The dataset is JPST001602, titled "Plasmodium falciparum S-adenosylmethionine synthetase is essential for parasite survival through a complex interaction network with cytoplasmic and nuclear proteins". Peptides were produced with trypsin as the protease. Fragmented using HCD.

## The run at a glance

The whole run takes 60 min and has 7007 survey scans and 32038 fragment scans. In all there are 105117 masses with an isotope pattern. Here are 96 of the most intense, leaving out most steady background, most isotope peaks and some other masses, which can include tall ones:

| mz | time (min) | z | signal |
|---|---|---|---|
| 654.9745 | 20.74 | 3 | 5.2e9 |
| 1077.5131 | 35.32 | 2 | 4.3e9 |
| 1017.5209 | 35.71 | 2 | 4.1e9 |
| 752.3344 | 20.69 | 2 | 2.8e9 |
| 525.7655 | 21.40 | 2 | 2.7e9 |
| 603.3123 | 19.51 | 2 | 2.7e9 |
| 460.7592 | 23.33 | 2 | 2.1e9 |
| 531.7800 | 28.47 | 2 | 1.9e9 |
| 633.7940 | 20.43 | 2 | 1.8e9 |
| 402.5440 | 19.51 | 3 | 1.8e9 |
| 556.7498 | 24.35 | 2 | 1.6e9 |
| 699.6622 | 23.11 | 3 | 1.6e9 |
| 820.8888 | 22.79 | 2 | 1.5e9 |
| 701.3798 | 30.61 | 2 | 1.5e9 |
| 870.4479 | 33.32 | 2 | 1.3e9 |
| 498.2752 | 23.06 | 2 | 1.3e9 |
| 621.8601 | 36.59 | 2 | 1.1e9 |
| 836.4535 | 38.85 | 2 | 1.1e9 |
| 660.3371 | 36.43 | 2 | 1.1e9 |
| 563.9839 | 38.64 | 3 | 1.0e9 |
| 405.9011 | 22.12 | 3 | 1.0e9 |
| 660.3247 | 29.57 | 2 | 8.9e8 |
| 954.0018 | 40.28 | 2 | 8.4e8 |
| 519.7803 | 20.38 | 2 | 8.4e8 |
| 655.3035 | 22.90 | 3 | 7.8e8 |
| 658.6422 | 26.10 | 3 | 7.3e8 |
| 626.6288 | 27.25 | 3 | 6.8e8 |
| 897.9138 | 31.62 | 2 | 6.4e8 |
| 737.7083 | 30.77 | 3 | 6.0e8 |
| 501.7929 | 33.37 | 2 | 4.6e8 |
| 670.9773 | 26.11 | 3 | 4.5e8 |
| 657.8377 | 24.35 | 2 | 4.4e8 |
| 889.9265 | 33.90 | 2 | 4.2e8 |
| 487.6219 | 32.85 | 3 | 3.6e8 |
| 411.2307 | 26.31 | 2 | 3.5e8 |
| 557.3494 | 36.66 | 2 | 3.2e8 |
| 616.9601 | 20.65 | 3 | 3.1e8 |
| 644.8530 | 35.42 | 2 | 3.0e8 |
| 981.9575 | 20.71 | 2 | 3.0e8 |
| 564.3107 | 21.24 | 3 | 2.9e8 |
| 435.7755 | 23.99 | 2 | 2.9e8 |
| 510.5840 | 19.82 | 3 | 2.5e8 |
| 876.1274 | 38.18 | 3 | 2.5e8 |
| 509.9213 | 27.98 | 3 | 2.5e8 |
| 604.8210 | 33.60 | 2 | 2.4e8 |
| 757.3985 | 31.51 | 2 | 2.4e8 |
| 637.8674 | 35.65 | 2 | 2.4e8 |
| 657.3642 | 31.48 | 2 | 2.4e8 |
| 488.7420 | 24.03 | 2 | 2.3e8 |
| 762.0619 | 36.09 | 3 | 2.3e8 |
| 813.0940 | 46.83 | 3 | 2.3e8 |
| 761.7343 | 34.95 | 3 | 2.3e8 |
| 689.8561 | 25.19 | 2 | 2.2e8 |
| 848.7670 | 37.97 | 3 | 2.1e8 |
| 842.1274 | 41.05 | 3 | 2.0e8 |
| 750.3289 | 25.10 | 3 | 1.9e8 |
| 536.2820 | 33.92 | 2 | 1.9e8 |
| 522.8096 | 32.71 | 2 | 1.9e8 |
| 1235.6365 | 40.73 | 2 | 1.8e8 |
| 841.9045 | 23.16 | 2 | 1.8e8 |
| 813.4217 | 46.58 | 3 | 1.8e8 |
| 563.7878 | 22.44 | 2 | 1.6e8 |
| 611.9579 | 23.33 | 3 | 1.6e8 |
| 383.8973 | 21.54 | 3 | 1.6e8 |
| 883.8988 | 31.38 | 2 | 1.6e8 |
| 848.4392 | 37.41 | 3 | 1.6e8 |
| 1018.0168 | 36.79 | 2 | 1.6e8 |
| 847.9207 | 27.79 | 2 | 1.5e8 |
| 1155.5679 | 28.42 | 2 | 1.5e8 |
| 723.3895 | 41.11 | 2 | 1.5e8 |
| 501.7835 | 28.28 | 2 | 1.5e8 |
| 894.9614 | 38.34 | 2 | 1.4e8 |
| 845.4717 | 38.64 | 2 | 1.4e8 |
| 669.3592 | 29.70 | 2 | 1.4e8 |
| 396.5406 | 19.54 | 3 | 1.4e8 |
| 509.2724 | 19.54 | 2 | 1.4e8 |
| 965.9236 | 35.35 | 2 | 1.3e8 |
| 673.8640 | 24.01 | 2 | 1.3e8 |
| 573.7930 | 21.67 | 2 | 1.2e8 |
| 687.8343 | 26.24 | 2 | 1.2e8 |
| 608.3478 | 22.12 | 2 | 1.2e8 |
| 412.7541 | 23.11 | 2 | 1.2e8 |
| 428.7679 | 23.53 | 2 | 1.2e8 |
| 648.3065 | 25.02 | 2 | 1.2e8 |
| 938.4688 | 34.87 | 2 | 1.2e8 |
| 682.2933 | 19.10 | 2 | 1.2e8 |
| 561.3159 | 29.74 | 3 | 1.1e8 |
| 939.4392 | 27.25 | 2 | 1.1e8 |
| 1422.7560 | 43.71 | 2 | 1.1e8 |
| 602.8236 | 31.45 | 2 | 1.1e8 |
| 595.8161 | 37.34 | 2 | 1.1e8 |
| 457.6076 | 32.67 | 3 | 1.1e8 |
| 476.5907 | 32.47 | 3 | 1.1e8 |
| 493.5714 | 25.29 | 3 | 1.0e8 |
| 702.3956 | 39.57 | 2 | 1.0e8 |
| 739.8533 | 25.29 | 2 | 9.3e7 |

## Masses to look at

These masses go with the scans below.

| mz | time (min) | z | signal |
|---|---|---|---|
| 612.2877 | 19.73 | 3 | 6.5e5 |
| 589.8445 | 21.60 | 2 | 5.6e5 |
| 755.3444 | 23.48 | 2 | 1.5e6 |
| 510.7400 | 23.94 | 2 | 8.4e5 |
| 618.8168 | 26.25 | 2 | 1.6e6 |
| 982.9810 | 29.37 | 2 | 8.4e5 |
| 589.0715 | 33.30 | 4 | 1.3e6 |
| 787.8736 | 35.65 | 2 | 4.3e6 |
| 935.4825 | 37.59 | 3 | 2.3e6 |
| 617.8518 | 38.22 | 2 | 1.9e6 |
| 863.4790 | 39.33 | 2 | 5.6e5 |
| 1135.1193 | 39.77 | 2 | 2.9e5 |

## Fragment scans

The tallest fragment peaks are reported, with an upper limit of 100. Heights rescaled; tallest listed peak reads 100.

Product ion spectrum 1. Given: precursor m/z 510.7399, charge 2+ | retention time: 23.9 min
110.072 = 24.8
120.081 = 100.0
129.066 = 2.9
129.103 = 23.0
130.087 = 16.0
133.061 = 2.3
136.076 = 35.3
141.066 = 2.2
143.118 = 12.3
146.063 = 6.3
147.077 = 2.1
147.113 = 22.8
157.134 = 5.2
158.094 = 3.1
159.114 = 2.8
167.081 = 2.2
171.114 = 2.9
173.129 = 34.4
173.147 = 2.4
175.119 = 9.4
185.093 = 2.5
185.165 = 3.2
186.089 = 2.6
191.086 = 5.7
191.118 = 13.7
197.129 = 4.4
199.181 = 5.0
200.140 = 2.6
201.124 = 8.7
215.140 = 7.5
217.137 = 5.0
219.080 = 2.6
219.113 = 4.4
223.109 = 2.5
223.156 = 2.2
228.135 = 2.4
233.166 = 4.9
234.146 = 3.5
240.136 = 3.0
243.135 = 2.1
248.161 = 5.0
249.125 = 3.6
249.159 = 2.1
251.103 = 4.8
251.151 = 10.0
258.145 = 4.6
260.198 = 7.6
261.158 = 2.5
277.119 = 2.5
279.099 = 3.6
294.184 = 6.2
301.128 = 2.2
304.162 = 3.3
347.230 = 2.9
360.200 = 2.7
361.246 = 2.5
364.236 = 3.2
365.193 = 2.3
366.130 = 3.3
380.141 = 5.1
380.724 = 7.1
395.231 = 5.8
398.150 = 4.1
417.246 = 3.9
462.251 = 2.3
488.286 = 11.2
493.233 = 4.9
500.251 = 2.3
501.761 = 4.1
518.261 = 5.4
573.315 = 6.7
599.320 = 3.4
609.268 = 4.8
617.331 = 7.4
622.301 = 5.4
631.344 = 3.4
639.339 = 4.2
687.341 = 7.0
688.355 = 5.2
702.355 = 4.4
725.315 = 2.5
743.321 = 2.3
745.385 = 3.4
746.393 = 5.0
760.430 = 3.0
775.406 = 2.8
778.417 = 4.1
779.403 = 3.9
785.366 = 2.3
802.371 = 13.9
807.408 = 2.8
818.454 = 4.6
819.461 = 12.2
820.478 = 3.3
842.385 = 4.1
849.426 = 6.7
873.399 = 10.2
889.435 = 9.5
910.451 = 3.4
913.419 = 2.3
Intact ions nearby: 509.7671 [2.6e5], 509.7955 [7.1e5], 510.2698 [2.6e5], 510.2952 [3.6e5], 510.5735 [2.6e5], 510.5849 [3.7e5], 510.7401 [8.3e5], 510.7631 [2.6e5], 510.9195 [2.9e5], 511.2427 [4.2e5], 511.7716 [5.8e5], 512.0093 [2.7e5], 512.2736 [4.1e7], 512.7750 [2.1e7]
Match: FADYETFK - near certain, 99%
Peak identities: immonium F (120.081), immonium Y (136.076), y(1)-18 (129.103), y(1) (147.113), y(1)-17 (130.087), y(6) (802.371), a(2) (191.118), y(7) (873.399), y(5) (687.341), y(2) (294.184), y(3) (395.231), b(2) (219.113)

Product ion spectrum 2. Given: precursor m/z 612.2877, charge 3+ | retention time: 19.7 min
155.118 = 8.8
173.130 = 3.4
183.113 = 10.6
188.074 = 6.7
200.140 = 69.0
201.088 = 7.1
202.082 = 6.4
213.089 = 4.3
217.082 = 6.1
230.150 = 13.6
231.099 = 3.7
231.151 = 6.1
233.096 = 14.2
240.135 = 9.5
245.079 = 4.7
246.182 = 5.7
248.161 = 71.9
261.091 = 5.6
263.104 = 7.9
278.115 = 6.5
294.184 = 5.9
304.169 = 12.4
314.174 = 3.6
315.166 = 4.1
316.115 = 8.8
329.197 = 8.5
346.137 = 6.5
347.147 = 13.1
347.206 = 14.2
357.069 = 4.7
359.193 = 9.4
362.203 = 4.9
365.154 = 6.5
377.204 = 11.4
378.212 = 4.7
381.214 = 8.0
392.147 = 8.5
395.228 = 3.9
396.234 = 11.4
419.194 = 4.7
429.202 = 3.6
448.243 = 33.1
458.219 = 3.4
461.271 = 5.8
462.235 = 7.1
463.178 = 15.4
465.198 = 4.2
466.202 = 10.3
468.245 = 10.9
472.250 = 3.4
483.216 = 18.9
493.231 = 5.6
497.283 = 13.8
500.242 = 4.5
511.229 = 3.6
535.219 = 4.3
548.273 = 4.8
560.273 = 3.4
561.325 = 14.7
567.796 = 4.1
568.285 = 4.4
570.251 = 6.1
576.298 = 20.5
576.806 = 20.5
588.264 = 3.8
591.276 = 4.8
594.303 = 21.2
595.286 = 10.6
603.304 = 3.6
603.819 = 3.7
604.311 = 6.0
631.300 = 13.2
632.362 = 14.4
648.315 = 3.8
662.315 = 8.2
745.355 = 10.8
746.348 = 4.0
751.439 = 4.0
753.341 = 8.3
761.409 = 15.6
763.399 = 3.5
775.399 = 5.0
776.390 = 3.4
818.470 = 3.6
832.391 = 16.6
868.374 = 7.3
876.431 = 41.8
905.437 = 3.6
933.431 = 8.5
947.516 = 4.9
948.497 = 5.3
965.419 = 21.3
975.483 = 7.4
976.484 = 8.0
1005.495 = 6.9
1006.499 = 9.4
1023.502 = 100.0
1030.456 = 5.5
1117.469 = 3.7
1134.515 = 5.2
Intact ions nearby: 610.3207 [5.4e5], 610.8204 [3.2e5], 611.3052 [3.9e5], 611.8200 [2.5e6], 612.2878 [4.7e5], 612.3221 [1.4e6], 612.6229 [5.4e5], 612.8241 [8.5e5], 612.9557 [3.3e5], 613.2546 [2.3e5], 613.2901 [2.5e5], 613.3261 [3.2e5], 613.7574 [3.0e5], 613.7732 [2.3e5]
Match: EKENSLSNTSNYSSFK - very likely, 90%
Peak identities: b(4)-18 (483.216), y(7) (832.391), a(2) (230.150), y(5) (631.300), y(4) (468.245), y(6) (745.355), b(2)-18 (240.135), a(3) (359.193), y(8) (933.431), y(3) (381.214), b(5)-18 (570.251), y(2) (294.184), b(9)-18^2+ (493.231), y(9)-17 (1030.456), y(10) (1134.515), b(5) (588.264), y(10)-17 (1117.469), y(8)-18^2+ (458.219), a(5) (560.273)
Probable co-eluting peptide: AKFDEAIAETK [z=2] - b(2) (200.140), y(2) (248.161), b(3) (347.206), y(3) (377.204), y(4) (448.243), b(4) (462.235), y(5) (561.325), b(5) (591.276), y(6) (632.362), b(6) (662.315), y(7) (761.409), b(7) (775.399), y(8) (876.431), b(9) (975.483), y(9) (1023.502)

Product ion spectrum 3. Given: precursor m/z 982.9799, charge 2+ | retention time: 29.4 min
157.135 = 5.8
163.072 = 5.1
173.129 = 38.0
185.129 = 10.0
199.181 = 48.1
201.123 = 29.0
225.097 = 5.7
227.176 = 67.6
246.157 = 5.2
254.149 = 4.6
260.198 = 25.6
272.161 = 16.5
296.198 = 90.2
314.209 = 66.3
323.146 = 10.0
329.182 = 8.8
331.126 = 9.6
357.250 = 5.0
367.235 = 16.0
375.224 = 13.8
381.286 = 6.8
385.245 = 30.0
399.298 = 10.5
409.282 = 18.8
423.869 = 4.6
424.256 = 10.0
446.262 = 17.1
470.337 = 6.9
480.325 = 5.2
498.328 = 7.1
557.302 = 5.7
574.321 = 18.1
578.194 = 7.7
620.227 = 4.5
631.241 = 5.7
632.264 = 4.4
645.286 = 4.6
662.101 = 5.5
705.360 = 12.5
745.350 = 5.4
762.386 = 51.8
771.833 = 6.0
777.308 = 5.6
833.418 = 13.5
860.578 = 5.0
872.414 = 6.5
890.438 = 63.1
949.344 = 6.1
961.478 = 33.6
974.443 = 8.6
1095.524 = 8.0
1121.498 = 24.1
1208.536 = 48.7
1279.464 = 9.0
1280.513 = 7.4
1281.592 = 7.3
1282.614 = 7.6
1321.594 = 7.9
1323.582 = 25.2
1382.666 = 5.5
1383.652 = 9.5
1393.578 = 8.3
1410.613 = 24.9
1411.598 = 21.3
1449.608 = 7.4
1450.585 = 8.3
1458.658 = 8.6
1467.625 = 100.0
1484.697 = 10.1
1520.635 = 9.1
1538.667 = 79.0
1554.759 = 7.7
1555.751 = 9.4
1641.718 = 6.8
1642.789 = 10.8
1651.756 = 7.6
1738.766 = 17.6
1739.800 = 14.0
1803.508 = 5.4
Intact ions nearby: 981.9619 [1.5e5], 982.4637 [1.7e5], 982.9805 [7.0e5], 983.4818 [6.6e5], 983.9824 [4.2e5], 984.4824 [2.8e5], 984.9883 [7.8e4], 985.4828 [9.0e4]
Match: ILSIAGSDSC[Carbamidomethyl]AGAGMQADLK - near certain, 99%
Peak identities: y(15) (1467.625), b(3)-18 (296.198), y(16) (1538.667), b(2) (227.176), b(3) (314.209), y(9) (890.438), y(7) (762.386), y(12) (1208.536), a(2) (199.181), LS-28 internal (173.129), y(10) (961.478), LSIA internal (385.245), LS internal (201.123), y(2) (260.198), y(13) (1323.582), y(14) (1410.613), y(11) (1121.498), b(4)-18 (409.282), y(5) (574.321), y(18) (1738.766), y(4) (446.262), SIA internal (272.161), y(3) (375.224), y(8) (833.418), y(6) (705.360), IA internal (185.129), AGSD internal (331.126), y(16)-18 (1520.635), SIAG internal (329.182), prec-17^2+ (974.443), y(14)-17 (1393.578), y(15)-17 (1450.585), y(17) (1651.756), y(15)-18 (1449.608), b(5) (498.328), a(5) (470.337), y(9)-18 (872.414), IA-28 internal (157.135), y(5)-17 (557.302), y(7)-17 (745.350), b(5)-18 (480.325), SIA-18 internal (254.149)

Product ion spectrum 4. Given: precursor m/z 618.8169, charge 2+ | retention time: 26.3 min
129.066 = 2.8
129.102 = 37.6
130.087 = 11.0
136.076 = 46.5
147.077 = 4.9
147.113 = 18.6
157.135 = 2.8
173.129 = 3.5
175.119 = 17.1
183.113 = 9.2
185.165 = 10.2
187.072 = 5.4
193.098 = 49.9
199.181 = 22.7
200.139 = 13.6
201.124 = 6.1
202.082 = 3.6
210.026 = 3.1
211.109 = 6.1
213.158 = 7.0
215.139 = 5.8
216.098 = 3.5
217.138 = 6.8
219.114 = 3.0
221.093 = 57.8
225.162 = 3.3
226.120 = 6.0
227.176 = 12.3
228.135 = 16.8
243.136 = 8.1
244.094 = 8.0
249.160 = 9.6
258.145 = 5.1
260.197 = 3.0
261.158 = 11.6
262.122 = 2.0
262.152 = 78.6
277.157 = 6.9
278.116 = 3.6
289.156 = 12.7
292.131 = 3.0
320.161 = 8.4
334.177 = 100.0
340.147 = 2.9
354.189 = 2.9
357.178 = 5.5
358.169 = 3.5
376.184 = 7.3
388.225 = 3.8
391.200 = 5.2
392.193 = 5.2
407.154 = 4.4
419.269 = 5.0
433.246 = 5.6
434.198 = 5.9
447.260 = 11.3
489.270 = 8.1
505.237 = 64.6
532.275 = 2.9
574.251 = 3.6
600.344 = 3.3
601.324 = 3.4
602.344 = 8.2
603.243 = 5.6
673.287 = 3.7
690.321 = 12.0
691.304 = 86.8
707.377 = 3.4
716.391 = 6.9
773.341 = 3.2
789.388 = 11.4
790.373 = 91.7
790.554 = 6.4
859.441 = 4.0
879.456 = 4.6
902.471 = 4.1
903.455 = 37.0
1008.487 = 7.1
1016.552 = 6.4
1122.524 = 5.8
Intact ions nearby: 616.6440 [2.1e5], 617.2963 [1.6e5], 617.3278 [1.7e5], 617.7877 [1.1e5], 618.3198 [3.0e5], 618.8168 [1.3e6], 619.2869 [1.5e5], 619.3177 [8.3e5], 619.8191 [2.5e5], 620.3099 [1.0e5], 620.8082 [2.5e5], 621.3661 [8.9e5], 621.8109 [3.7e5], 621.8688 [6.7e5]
Match: GYLIVAN[Deamidated]AGDSR - near certain, 98%
Peak identities: b(3) (334.177), y(8) (790.373), y(7) (691.304), y(2) (262.152), y(5) (505.237), b(2) (221.093), a(2) (193.098), immonium Y (136.076), y(9) (903.455), LI-28 internal (199.181), y(1) (175.119), LI internal (227.176), b(4) (447.260), IV-28 internal (185.165), YL-28 internal (249.160), N[Deamidated]AG internal (244.094), IV internal (213.158), YL internal (277.157), y(4) (434.198), y(6)-17 (603.243), VAN[Deamidated]A internal (357.178), AN[Deamidated] internal (187.072), a(4) (419.269), y(7)-18 (673.287), y(8)-17 (773.341), AG internal (129.066)

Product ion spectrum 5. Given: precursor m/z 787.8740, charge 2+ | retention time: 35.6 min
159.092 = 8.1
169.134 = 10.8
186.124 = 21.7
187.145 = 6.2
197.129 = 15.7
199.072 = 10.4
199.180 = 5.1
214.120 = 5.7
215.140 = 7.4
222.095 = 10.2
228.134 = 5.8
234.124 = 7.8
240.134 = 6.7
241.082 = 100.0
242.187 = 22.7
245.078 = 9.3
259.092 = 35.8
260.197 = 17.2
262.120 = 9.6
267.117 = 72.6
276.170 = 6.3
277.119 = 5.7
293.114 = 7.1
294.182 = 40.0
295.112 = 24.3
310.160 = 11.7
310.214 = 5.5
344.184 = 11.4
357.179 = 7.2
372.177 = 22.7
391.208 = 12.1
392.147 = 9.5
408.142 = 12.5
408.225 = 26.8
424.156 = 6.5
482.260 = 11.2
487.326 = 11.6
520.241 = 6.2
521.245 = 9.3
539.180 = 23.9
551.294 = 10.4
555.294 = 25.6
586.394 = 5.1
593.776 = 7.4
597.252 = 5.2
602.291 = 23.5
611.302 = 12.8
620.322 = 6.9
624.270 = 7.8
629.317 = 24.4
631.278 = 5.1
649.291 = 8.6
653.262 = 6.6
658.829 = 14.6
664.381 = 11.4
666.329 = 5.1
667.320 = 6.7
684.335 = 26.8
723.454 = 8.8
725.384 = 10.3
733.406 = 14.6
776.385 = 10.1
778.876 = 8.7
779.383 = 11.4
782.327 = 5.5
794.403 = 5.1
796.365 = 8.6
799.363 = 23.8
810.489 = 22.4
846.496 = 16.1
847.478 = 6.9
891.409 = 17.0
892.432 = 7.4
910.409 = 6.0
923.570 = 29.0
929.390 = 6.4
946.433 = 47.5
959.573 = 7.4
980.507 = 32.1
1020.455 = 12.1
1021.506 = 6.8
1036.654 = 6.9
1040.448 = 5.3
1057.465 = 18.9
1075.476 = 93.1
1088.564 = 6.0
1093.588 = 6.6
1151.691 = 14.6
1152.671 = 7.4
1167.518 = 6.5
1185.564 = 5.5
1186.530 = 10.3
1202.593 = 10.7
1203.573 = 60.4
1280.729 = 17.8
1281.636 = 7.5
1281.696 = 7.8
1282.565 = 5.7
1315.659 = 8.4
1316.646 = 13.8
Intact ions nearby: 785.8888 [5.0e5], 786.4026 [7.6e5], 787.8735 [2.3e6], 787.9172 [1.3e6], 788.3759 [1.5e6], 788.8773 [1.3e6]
Match: [Acetyl]-SELKEFDEFNFK - near certain, 99%
Peak identities: b(2)-18 (241.082), y(8) (1075.476), y(9) (1203.573), y(7) (946.433), y(2) (294.182), b(2) (259.092), y(5) (684.335), y(3) (408.225), y(4) (555.294), b(5) (629.317), y(6) (799.363), y(9)^2+ (602.291), b(3) (372.177), LK internal (242.187), y(8)-18 (1057.465), b(7) (891.409), y(10)^2+ (658.829), y(10) (1316.646), b(5)-18 (611.302), b(8) (1020.455), prec-18^2+ isotope (779.383), a(3) (344.184), b(4)-18 (482.260), y(9)-17 (1186.530), b(6) (776.385), FN internal (262.120), EFD internal (392.147), DE internal (245.078), prec-18^2+ (778.876), FN-28 internal (234.124), y(9)-17^2+ (593.776), b(9) (1167.518), y(2)-18 (276.170), KEFD internal (520.241), EF internal (277.119), y(9)-18 (1185.564), y(6)-17 (782.327), y(5)-18 (666.329)

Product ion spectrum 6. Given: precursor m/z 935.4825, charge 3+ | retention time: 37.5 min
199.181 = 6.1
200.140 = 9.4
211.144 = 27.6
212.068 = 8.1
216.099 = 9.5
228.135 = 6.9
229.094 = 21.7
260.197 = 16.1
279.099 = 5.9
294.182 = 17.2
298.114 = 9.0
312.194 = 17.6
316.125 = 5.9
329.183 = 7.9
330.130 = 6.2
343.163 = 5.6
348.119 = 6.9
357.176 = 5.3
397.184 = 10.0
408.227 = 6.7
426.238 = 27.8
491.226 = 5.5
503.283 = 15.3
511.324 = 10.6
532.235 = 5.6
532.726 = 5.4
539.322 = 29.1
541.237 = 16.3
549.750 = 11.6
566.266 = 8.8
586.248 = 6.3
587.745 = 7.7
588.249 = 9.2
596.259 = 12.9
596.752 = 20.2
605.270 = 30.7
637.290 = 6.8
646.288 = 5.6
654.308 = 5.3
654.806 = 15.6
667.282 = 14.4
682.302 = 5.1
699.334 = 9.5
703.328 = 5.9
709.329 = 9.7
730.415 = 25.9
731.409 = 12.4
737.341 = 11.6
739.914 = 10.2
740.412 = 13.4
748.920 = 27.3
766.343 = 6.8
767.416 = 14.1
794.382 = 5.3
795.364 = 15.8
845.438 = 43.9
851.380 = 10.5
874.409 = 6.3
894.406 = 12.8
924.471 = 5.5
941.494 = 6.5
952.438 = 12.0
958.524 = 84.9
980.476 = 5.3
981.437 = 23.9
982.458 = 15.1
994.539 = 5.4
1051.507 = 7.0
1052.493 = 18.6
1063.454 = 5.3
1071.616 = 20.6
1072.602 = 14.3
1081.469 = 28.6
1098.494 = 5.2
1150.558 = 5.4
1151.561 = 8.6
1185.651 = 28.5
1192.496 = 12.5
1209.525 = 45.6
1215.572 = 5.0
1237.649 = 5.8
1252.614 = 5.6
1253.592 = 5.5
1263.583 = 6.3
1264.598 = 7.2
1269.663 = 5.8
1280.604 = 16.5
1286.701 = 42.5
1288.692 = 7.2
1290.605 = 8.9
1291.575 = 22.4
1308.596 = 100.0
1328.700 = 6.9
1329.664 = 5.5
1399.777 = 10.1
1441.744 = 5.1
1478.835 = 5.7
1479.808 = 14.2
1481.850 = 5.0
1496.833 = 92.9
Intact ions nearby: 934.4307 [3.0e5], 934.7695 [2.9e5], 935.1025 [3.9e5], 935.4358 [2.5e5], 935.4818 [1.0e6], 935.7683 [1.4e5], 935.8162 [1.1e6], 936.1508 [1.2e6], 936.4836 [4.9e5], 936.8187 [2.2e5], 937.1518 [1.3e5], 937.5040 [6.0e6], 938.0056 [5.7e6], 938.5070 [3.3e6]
Match: NNSVQGHNTEQVPLTNIIDNINEIK - near certain, 99%
Peak identities: b(12) (1308.596), y(13) (1496.833), y(8) (958.524), b(11) (1209.525), y(7) (845.438), y(11) (1286.701), b(11)^2+ (605.270), PLTNI internal (539.322), b(10) (1081.469), y(10) (1185.651), PLTN internal (426.238), PL internal (211.144), y(13)^2+ (748.920), y(6) (730.415), b(12)-17 (1291.575), b(2) (229.094), y(9) (1071.616), b(11)-17^2+ (596.752), PLT internal (312.194), PLT-18 internal (294.182), a(12) (1280.604), b(10)^2+ (541.237), y(2) (260.197), b(12)^2+ (654.806), y(4) (503.283), y(13)-17 (1479.808), y(13)-17^2+ (740.412), b(11)-18^2+ (596.259), b(11)-17 (1192.496), b(9) (952.438), b(7) (737.341), b(8) (851.380), y(13)-18^2+ (739.914), y(12) (1399.777), b(4)-18 (397.184), NT internal (216.099), VQ-28 internal (200.140), b(3)-18 (298.114), b(12)-18 (1290.605), b(21)^2+ (1151.561), b(2)-17 (212.068), LTN internal (329.183), y(23)^2+ (1288.692), b(23)-17^2+ (1264.598), VQ internal (228.135), y(8)-17 (941.494), b(13)^2+ (703.328), b(3) (316.125), y(11)-17 (1269.663), y(13)-18 (1478.835), b(12)-17^2+ (646.288), b(10)-18^2+ (532.235), IDN internal (343.163), b(24)^2+ (1329.664), b(10)-17^2+ (532.726), EQV internal (357.176), b(10)-18 (1063.454)

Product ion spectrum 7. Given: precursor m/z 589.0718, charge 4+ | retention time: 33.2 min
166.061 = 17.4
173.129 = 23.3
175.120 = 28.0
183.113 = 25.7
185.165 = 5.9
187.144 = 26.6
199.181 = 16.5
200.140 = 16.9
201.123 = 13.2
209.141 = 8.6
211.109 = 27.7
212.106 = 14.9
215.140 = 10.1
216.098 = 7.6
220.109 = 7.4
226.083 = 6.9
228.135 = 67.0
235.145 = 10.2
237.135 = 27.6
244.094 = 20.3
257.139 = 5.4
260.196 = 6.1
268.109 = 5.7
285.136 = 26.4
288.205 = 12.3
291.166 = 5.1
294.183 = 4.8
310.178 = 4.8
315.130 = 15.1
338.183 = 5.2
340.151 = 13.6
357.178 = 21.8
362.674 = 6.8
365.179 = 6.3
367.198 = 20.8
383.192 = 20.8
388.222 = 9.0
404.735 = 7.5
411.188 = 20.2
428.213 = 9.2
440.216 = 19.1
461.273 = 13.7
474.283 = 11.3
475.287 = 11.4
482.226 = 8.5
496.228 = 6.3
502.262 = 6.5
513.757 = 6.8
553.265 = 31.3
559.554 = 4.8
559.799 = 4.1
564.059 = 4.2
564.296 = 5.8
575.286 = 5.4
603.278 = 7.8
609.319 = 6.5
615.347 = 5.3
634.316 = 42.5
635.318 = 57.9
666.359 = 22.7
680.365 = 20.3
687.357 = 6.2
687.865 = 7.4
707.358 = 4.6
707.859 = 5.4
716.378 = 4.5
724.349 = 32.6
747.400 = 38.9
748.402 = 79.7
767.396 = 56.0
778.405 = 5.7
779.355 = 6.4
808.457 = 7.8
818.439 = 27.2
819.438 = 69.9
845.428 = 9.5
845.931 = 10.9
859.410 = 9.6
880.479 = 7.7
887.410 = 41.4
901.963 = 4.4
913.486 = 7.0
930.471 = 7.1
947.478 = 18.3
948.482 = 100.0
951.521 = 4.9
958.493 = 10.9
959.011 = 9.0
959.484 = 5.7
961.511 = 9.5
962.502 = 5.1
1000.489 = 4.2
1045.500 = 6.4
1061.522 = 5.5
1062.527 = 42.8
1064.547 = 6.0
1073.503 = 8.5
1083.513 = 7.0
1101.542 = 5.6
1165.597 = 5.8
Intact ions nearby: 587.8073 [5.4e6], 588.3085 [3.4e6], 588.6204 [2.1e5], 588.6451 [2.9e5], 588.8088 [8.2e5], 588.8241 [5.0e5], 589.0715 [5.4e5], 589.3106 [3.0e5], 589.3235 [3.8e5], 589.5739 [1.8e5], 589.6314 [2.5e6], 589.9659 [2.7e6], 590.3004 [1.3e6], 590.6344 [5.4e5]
Match: none found
Seems to contain ions of: LNEALC[Carbamidomethyl]WLR [z=2] - y(1) (175.120), b(2) (228.135), y(2) (288.205), b(3) (357.178), b(4) (428.213), y(3) (474.283), y(4) (634.316), y(5) (747.400), y(6) (818.439), b(7) (887.410), y(7) (947.478), b(8) (1000.489), y(8) (1061.522)

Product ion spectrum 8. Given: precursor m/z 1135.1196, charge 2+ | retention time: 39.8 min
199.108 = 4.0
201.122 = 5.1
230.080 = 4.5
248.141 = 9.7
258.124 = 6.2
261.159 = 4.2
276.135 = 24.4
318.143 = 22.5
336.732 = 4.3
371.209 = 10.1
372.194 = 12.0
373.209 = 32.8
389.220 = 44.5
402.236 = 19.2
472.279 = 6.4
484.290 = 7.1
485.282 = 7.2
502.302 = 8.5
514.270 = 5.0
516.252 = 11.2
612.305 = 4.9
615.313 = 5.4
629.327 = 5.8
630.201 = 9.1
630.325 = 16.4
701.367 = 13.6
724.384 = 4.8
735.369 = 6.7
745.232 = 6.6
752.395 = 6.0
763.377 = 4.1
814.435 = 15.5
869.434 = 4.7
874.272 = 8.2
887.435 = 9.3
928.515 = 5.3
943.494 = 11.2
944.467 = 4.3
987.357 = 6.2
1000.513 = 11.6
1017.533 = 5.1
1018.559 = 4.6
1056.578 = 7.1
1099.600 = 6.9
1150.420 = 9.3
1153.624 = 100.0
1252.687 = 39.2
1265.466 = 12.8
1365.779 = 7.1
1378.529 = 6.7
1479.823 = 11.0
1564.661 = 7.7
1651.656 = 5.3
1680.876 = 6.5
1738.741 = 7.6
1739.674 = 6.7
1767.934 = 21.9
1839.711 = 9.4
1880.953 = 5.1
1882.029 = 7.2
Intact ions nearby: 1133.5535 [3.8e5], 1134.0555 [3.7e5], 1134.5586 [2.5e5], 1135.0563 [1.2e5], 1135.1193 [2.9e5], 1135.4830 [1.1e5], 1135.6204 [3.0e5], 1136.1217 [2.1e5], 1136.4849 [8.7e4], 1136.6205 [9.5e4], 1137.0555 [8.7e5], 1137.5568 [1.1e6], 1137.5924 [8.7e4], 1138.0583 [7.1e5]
Match: QFLISSNNIVPLELANNPASK - near certain, 99%
Peak identities: y(11) (1153.624), b(3) (389.220), y(12) (1252.687), b(2) (276.135), y(17) (1767.934), y(4) (402.236), y(6) (630.325), y(8) (814.435), y(7) (701.367), b(3)-17 (372.194), b(9)-17 (1000.513), y(9) (943.494), y(14) (1479.823), b(3)-18 (371.209), a(2) (248.141), b(8)-17 (887.435), b(4) (502.302), b(4)-17 (485.282), y(13) (1365.779), y(10) (1056.578), b(4)-18 (484.290), y(16) (1680.876), b(2)-18 (258.124), b(9) (1017.533), IS internal (201.122), y(6)-18 (612.305), FL internal (261.159)

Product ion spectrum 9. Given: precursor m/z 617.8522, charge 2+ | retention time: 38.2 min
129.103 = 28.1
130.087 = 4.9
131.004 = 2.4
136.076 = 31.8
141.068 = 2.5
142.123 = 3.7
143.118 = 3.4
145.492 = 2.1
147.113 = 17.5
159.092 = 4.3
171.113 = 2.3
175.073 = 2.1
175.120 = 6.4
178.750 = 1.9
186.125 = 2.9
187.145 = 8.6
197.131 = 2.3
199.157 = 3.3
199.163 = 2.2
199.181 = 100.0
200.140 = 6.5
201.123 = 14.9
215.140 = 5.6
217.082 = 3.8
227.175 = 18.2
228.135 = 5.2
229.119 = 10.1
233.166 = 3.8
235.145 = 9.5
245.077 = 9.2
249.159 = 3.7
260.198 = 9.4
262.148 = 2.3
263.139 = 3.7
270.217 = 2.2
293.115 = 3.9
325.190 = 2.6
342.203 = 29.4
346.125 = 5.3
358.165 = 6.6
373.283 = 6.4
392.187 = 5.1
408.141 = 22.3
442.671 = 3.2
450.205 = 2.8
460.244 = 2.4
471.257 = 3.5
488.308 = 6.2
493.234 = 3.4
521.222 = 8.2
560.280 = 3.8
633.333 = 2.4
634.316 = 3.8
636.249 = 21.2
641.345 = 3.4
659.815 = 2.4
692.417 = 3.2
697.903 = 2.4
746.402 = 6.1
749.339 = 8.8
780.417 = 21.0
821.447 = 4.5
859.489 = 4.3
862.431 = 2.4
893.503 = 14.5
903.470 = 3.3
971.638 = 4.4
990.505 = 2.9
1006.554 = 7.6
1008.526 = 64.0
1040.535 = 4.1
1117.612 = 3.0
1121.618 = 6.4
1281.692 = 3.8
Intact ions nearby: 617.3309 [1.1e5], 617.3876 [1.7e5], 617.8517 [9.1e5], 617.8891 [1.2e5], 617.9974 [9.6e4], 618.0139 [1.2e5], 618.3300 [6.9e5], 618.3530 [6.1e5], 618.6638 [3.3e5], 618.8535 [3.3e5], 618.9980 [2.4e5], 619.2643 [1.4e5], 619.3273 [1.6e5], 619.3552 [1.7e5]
Match: LIDIYEDILK - near certain, 98%
Peak identities: a(2) (199.181), y(8) (1008.526), immonium Y (136.076), b(3) (342.203), y(1)-18 (129.103), YED internal (408.141), y(6) (780.417), b(2) (227.175), y(1) (147.113), ID-28 internal (201.123), y(7) (893.503), ID internal (229.119), y(2) (260.198), ED internal (245.077), DIYE internal (521.222), EDI internal (358.165), y(3) (373.283), y(9) (1121.618), y(4) (488.308), y(1)-17 (130.087), YE internal (293.115), ED-28 internal (217.082), y(8)-18 (990.505), b(7) (862.431)
Probable co-eluting peptide: LTDEIFQFIKDENLK [z=3] - b(2) (215.140), y(6) (746.402), y(7) (859.489), y(8) (1006.554), y(10) (1281.692)

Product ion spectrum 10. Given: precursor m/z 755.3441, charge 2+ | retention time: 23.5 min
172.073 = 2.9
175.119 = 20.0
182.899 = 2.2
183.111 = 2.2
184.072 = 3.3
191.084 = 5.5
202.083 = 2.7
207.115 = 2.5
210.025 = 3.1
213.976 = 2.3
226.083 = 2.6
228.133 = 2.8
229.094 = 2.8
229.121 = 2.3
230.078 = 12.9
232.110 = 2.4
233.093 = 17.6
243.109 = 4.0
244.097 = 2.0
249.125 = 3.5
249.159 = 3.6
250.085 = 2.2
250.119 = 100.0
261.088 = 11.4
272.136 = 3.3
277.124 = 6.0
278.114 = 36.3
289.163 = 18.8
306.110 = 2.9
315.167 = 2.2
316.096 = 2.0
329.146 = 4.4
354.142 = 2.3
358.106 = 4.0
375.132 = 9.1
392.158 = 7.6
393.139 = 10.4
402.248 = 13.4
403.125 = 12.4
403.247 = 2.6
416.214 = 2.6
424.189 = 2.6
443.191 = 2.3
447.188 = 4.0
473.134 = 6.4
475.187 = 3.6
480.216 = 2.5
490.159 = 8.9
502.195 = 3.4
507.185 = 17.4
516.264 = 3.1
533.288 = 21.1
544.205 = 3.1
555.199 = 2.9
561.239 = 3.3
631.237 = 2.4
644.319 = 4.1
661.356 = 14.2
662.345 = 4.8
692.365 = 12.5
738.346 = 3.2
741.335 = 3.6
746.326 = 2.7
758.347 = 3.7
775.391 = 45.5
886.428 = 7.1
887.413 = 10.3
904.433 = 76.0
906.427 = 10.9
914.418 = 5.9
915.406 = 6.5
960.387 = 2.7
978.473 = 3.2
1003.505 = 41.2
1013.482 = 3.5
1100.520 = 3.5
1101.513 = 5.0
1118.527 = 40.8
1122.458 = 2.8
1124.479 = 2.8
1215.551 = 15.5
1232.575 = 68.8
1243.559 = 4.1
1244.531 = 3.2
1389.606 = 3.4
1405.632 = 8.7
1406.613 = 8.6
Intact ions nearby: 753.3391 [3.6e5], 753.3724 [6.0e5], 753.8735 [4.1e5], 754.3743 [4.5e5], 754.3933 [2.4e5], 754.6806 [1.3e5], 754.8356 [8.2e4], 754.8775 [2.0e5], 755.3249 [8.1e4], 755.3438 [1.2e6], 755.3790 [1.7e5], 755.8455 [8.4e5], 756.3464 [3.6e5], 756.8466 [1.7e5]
Match: NYNDVENQMLNR - near certain, 99%
Peak identities: a(2) (250.119), y(7) (904.433), y(10) (1232.575), y(6) (775.391), y(8) (1003.505), y(9) (1118.527), b(2) (278.114), y(4) (533.288), y(1) (175.119), y(2) (289.163), b(4) (507.185), y(10)-17 (1215.551), y(3) (402.248), ND internal (230.078), b(2)-17 (261.088), YND internal (393.139), y(7)-17 (887.413), b(3)-17 (375.132), b(4)-17 (490.159), b(3) (392.158), y(7)-18 (886.428), y(9)-17 (1101.513), NDV internal (329.146), y(5)-17 (644.319), NQ internal (243.109), y(9)-18 (1100.520), y(2)-17 (272.136), y(4)-17 (516.264), LN internal (228.133), ND-28 internal (202.083), VE internal (229.121)

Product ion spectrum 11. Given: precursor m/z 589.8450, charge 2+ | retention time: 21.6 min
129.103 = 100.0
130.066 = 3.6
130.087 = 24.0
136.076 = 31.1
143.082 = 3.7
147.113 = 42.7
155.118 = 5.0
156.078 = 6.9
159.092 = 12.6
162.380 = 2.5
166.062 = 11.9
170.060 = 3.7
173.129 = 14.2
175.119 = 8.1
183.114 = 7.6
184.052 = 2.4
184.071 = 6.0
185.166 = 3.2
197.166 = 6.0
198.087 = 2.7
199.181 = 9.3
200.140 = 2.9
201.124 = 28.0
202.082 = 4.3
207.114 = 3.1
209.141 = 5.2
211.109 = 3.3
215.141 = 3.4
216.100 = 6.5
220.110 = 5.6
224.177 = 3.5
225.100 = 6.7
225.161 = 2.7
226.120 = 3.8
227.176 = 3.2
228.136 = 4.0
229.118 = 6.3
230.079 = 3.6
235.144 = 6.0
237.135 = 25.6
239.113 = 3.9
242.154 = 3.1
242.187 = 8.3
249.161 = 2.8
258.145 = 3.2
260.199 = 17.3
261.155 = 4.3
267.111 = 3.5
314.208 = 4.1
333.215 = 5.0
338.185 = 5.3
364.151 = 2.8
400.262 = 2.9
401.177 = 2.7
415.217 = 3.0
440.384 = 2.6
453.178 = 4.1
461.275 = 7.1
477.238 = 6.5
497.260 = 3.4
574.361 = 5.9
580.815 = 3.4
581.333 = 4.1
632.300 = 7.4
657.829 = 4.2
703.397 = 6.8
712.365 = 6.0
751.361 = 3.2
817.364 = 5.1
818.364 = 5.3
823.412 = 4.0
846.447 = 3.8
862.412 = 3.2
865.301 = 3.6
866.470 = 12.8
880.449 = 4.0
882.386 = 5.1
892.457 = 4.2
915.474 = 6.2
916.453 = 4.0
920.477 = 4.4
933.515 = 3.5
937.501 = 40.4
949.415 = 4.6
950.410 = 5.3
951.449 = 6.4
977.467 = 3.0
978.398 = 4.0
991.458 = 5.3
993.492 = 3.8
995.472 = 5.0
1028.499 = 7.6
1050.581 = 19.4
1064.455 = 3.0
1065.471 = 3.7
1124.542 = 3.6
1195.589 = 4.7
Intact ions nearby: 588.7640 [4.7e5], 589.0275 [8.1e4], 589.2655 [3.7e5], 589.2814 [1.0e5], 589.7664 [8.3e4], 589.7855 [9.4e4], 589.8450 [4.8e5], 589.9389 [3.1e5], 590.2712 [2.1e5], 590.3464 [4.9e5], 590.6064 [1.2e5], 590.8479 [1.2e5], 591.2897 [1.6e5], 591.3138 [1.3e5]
Match: KLAYEIQSVK - near certain, 99%
Peak identities: y(1)-18 (129.103), y(1) (147.113), y(8) (937.501), immonium Y (136.076), y(1)-17 (130.087), y(9) (1050.581), y(7) (866.470), b(2) (242.187), y(4) (461.275), y(6) (703.397), LAYE internal (477.238), y(5) (574.361), y(3) (333.215), y(8)-17 (920.477), prec-17^2+ (581.333), b(2)-18 (224.177), b(8) (933.515), AYE internal (364.151), b(2)-17 (225.161)

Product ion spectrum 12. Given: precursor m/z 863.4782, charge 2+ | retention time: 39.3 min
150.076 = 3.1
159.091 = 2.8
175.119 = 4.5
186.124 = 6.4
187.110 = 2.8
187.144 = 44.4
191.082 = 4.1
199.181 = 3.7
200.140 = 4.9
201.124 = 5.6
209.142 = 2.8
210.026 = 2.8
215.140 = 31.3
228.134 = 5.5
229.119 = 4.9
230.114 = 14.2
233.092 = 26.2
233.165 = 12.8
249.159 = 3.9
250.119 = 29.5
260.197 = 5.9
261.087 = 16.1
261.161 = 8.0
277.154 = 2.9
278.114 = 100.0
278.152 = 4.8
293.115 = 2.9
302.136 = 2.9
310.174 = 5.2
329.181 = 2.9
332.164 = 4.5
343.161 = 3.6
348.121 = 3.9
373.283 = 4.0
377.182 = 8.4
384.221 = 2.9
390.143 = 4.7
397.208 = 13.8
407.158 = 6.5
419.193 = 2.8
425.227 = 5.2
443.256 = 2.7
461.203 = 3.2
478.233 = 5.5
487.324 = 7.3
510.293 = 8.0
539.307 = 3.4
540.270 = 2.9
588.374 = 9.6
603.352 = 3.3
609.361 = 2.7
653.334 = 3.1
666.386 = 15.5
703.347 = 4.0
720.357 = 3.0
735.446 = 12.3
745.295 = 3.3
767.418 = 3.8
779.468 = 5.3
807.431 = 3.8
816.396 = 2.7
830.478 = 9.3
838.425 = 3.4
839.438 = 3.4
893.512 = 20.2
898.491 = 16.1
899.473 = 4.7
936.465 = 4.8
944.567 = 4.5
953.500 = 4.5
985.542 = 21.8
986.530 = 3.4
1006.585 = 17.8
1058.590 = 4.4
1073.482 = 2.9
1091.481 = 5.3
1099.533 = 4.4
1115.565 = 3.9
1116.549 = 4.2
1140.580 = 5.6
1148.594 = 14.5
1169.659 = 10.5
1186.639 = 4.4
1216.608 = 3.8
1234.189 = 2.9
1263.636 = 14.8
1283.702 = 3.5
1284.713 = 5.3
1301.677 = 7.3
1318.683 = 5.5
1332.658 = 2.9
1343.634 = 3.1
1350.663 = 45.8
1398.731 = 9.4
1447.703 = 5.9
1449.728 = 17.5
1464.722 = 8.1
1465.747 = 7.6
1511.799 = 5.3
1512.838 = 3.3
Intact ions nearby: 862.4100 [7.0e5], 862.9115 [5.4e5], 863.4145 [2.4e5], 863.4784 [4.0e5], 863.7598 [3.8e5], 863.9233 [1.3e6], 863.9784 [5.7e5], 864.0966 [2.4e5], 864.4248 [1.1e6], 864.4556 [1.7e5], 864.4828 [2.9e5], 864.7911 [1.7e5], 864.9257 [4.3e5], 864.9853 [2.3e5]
Match: TLIDNYINIGVISYK - near certain, 99%
Peak identities: a(2) (187.144), b(2) (215.140), y(8) (893.512), y(9) (1006.585), y(6) (666.386), y(3) (397.208), y(10) (1169.659), y(12) (1398.731), y(4) (510.293), y(11) isotope (1284.713), y(13) (1511.799), y(7) (779.468), y(2) (310.174), IDN internal (343.161), y(11) (1283.702), b(6) (720.357), b(5)-17 (540.270), b(4) (443.256), y(5) (609.361)
Probable co-eluting peptide: YNVSDYSYFTNLLK [z=2] - y(2) (260.197), b(2) (278.114), y(3) (373.283), b(3) (377.182), y(4) (487.324), y(5) (588.374), y(6) (735.446), y(8) (985.542), y(9) (1148.594), y(10) (1263.636), y(11) (1350.663), y(12) (1449.728)

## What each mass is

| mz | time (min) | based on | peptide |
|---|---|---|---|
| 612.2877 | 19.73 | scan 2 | EKENSLSNTSNYSSFK |
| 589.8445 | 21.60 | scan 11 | KLAYEIQSVK |
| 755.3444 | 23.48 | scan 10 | NYNDVENQMLNR |
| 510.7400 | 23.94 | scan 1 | FADYETFK |
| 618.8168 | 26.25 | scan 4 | GYLIVAN[Deamidated]AGDSR |
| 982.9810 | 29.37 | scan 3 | ILSIAGSDSC[Carbamidomethyl]AGAGMQADLK |
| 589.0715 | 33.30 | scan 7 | unknown |
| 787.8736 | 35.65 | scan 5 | [Acetyl]-SELKEFDEFNFK |
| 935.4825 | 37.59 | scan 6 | NNSVQGHNTEQVPLTNIIDNINEIK |
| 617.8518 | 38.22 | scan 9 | LIDIYEDILK |
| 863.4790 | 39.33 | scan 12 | TLIDNYINIGVISYK |
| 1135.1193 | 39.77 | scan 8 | QFLISSNNIVPLELANNPASK |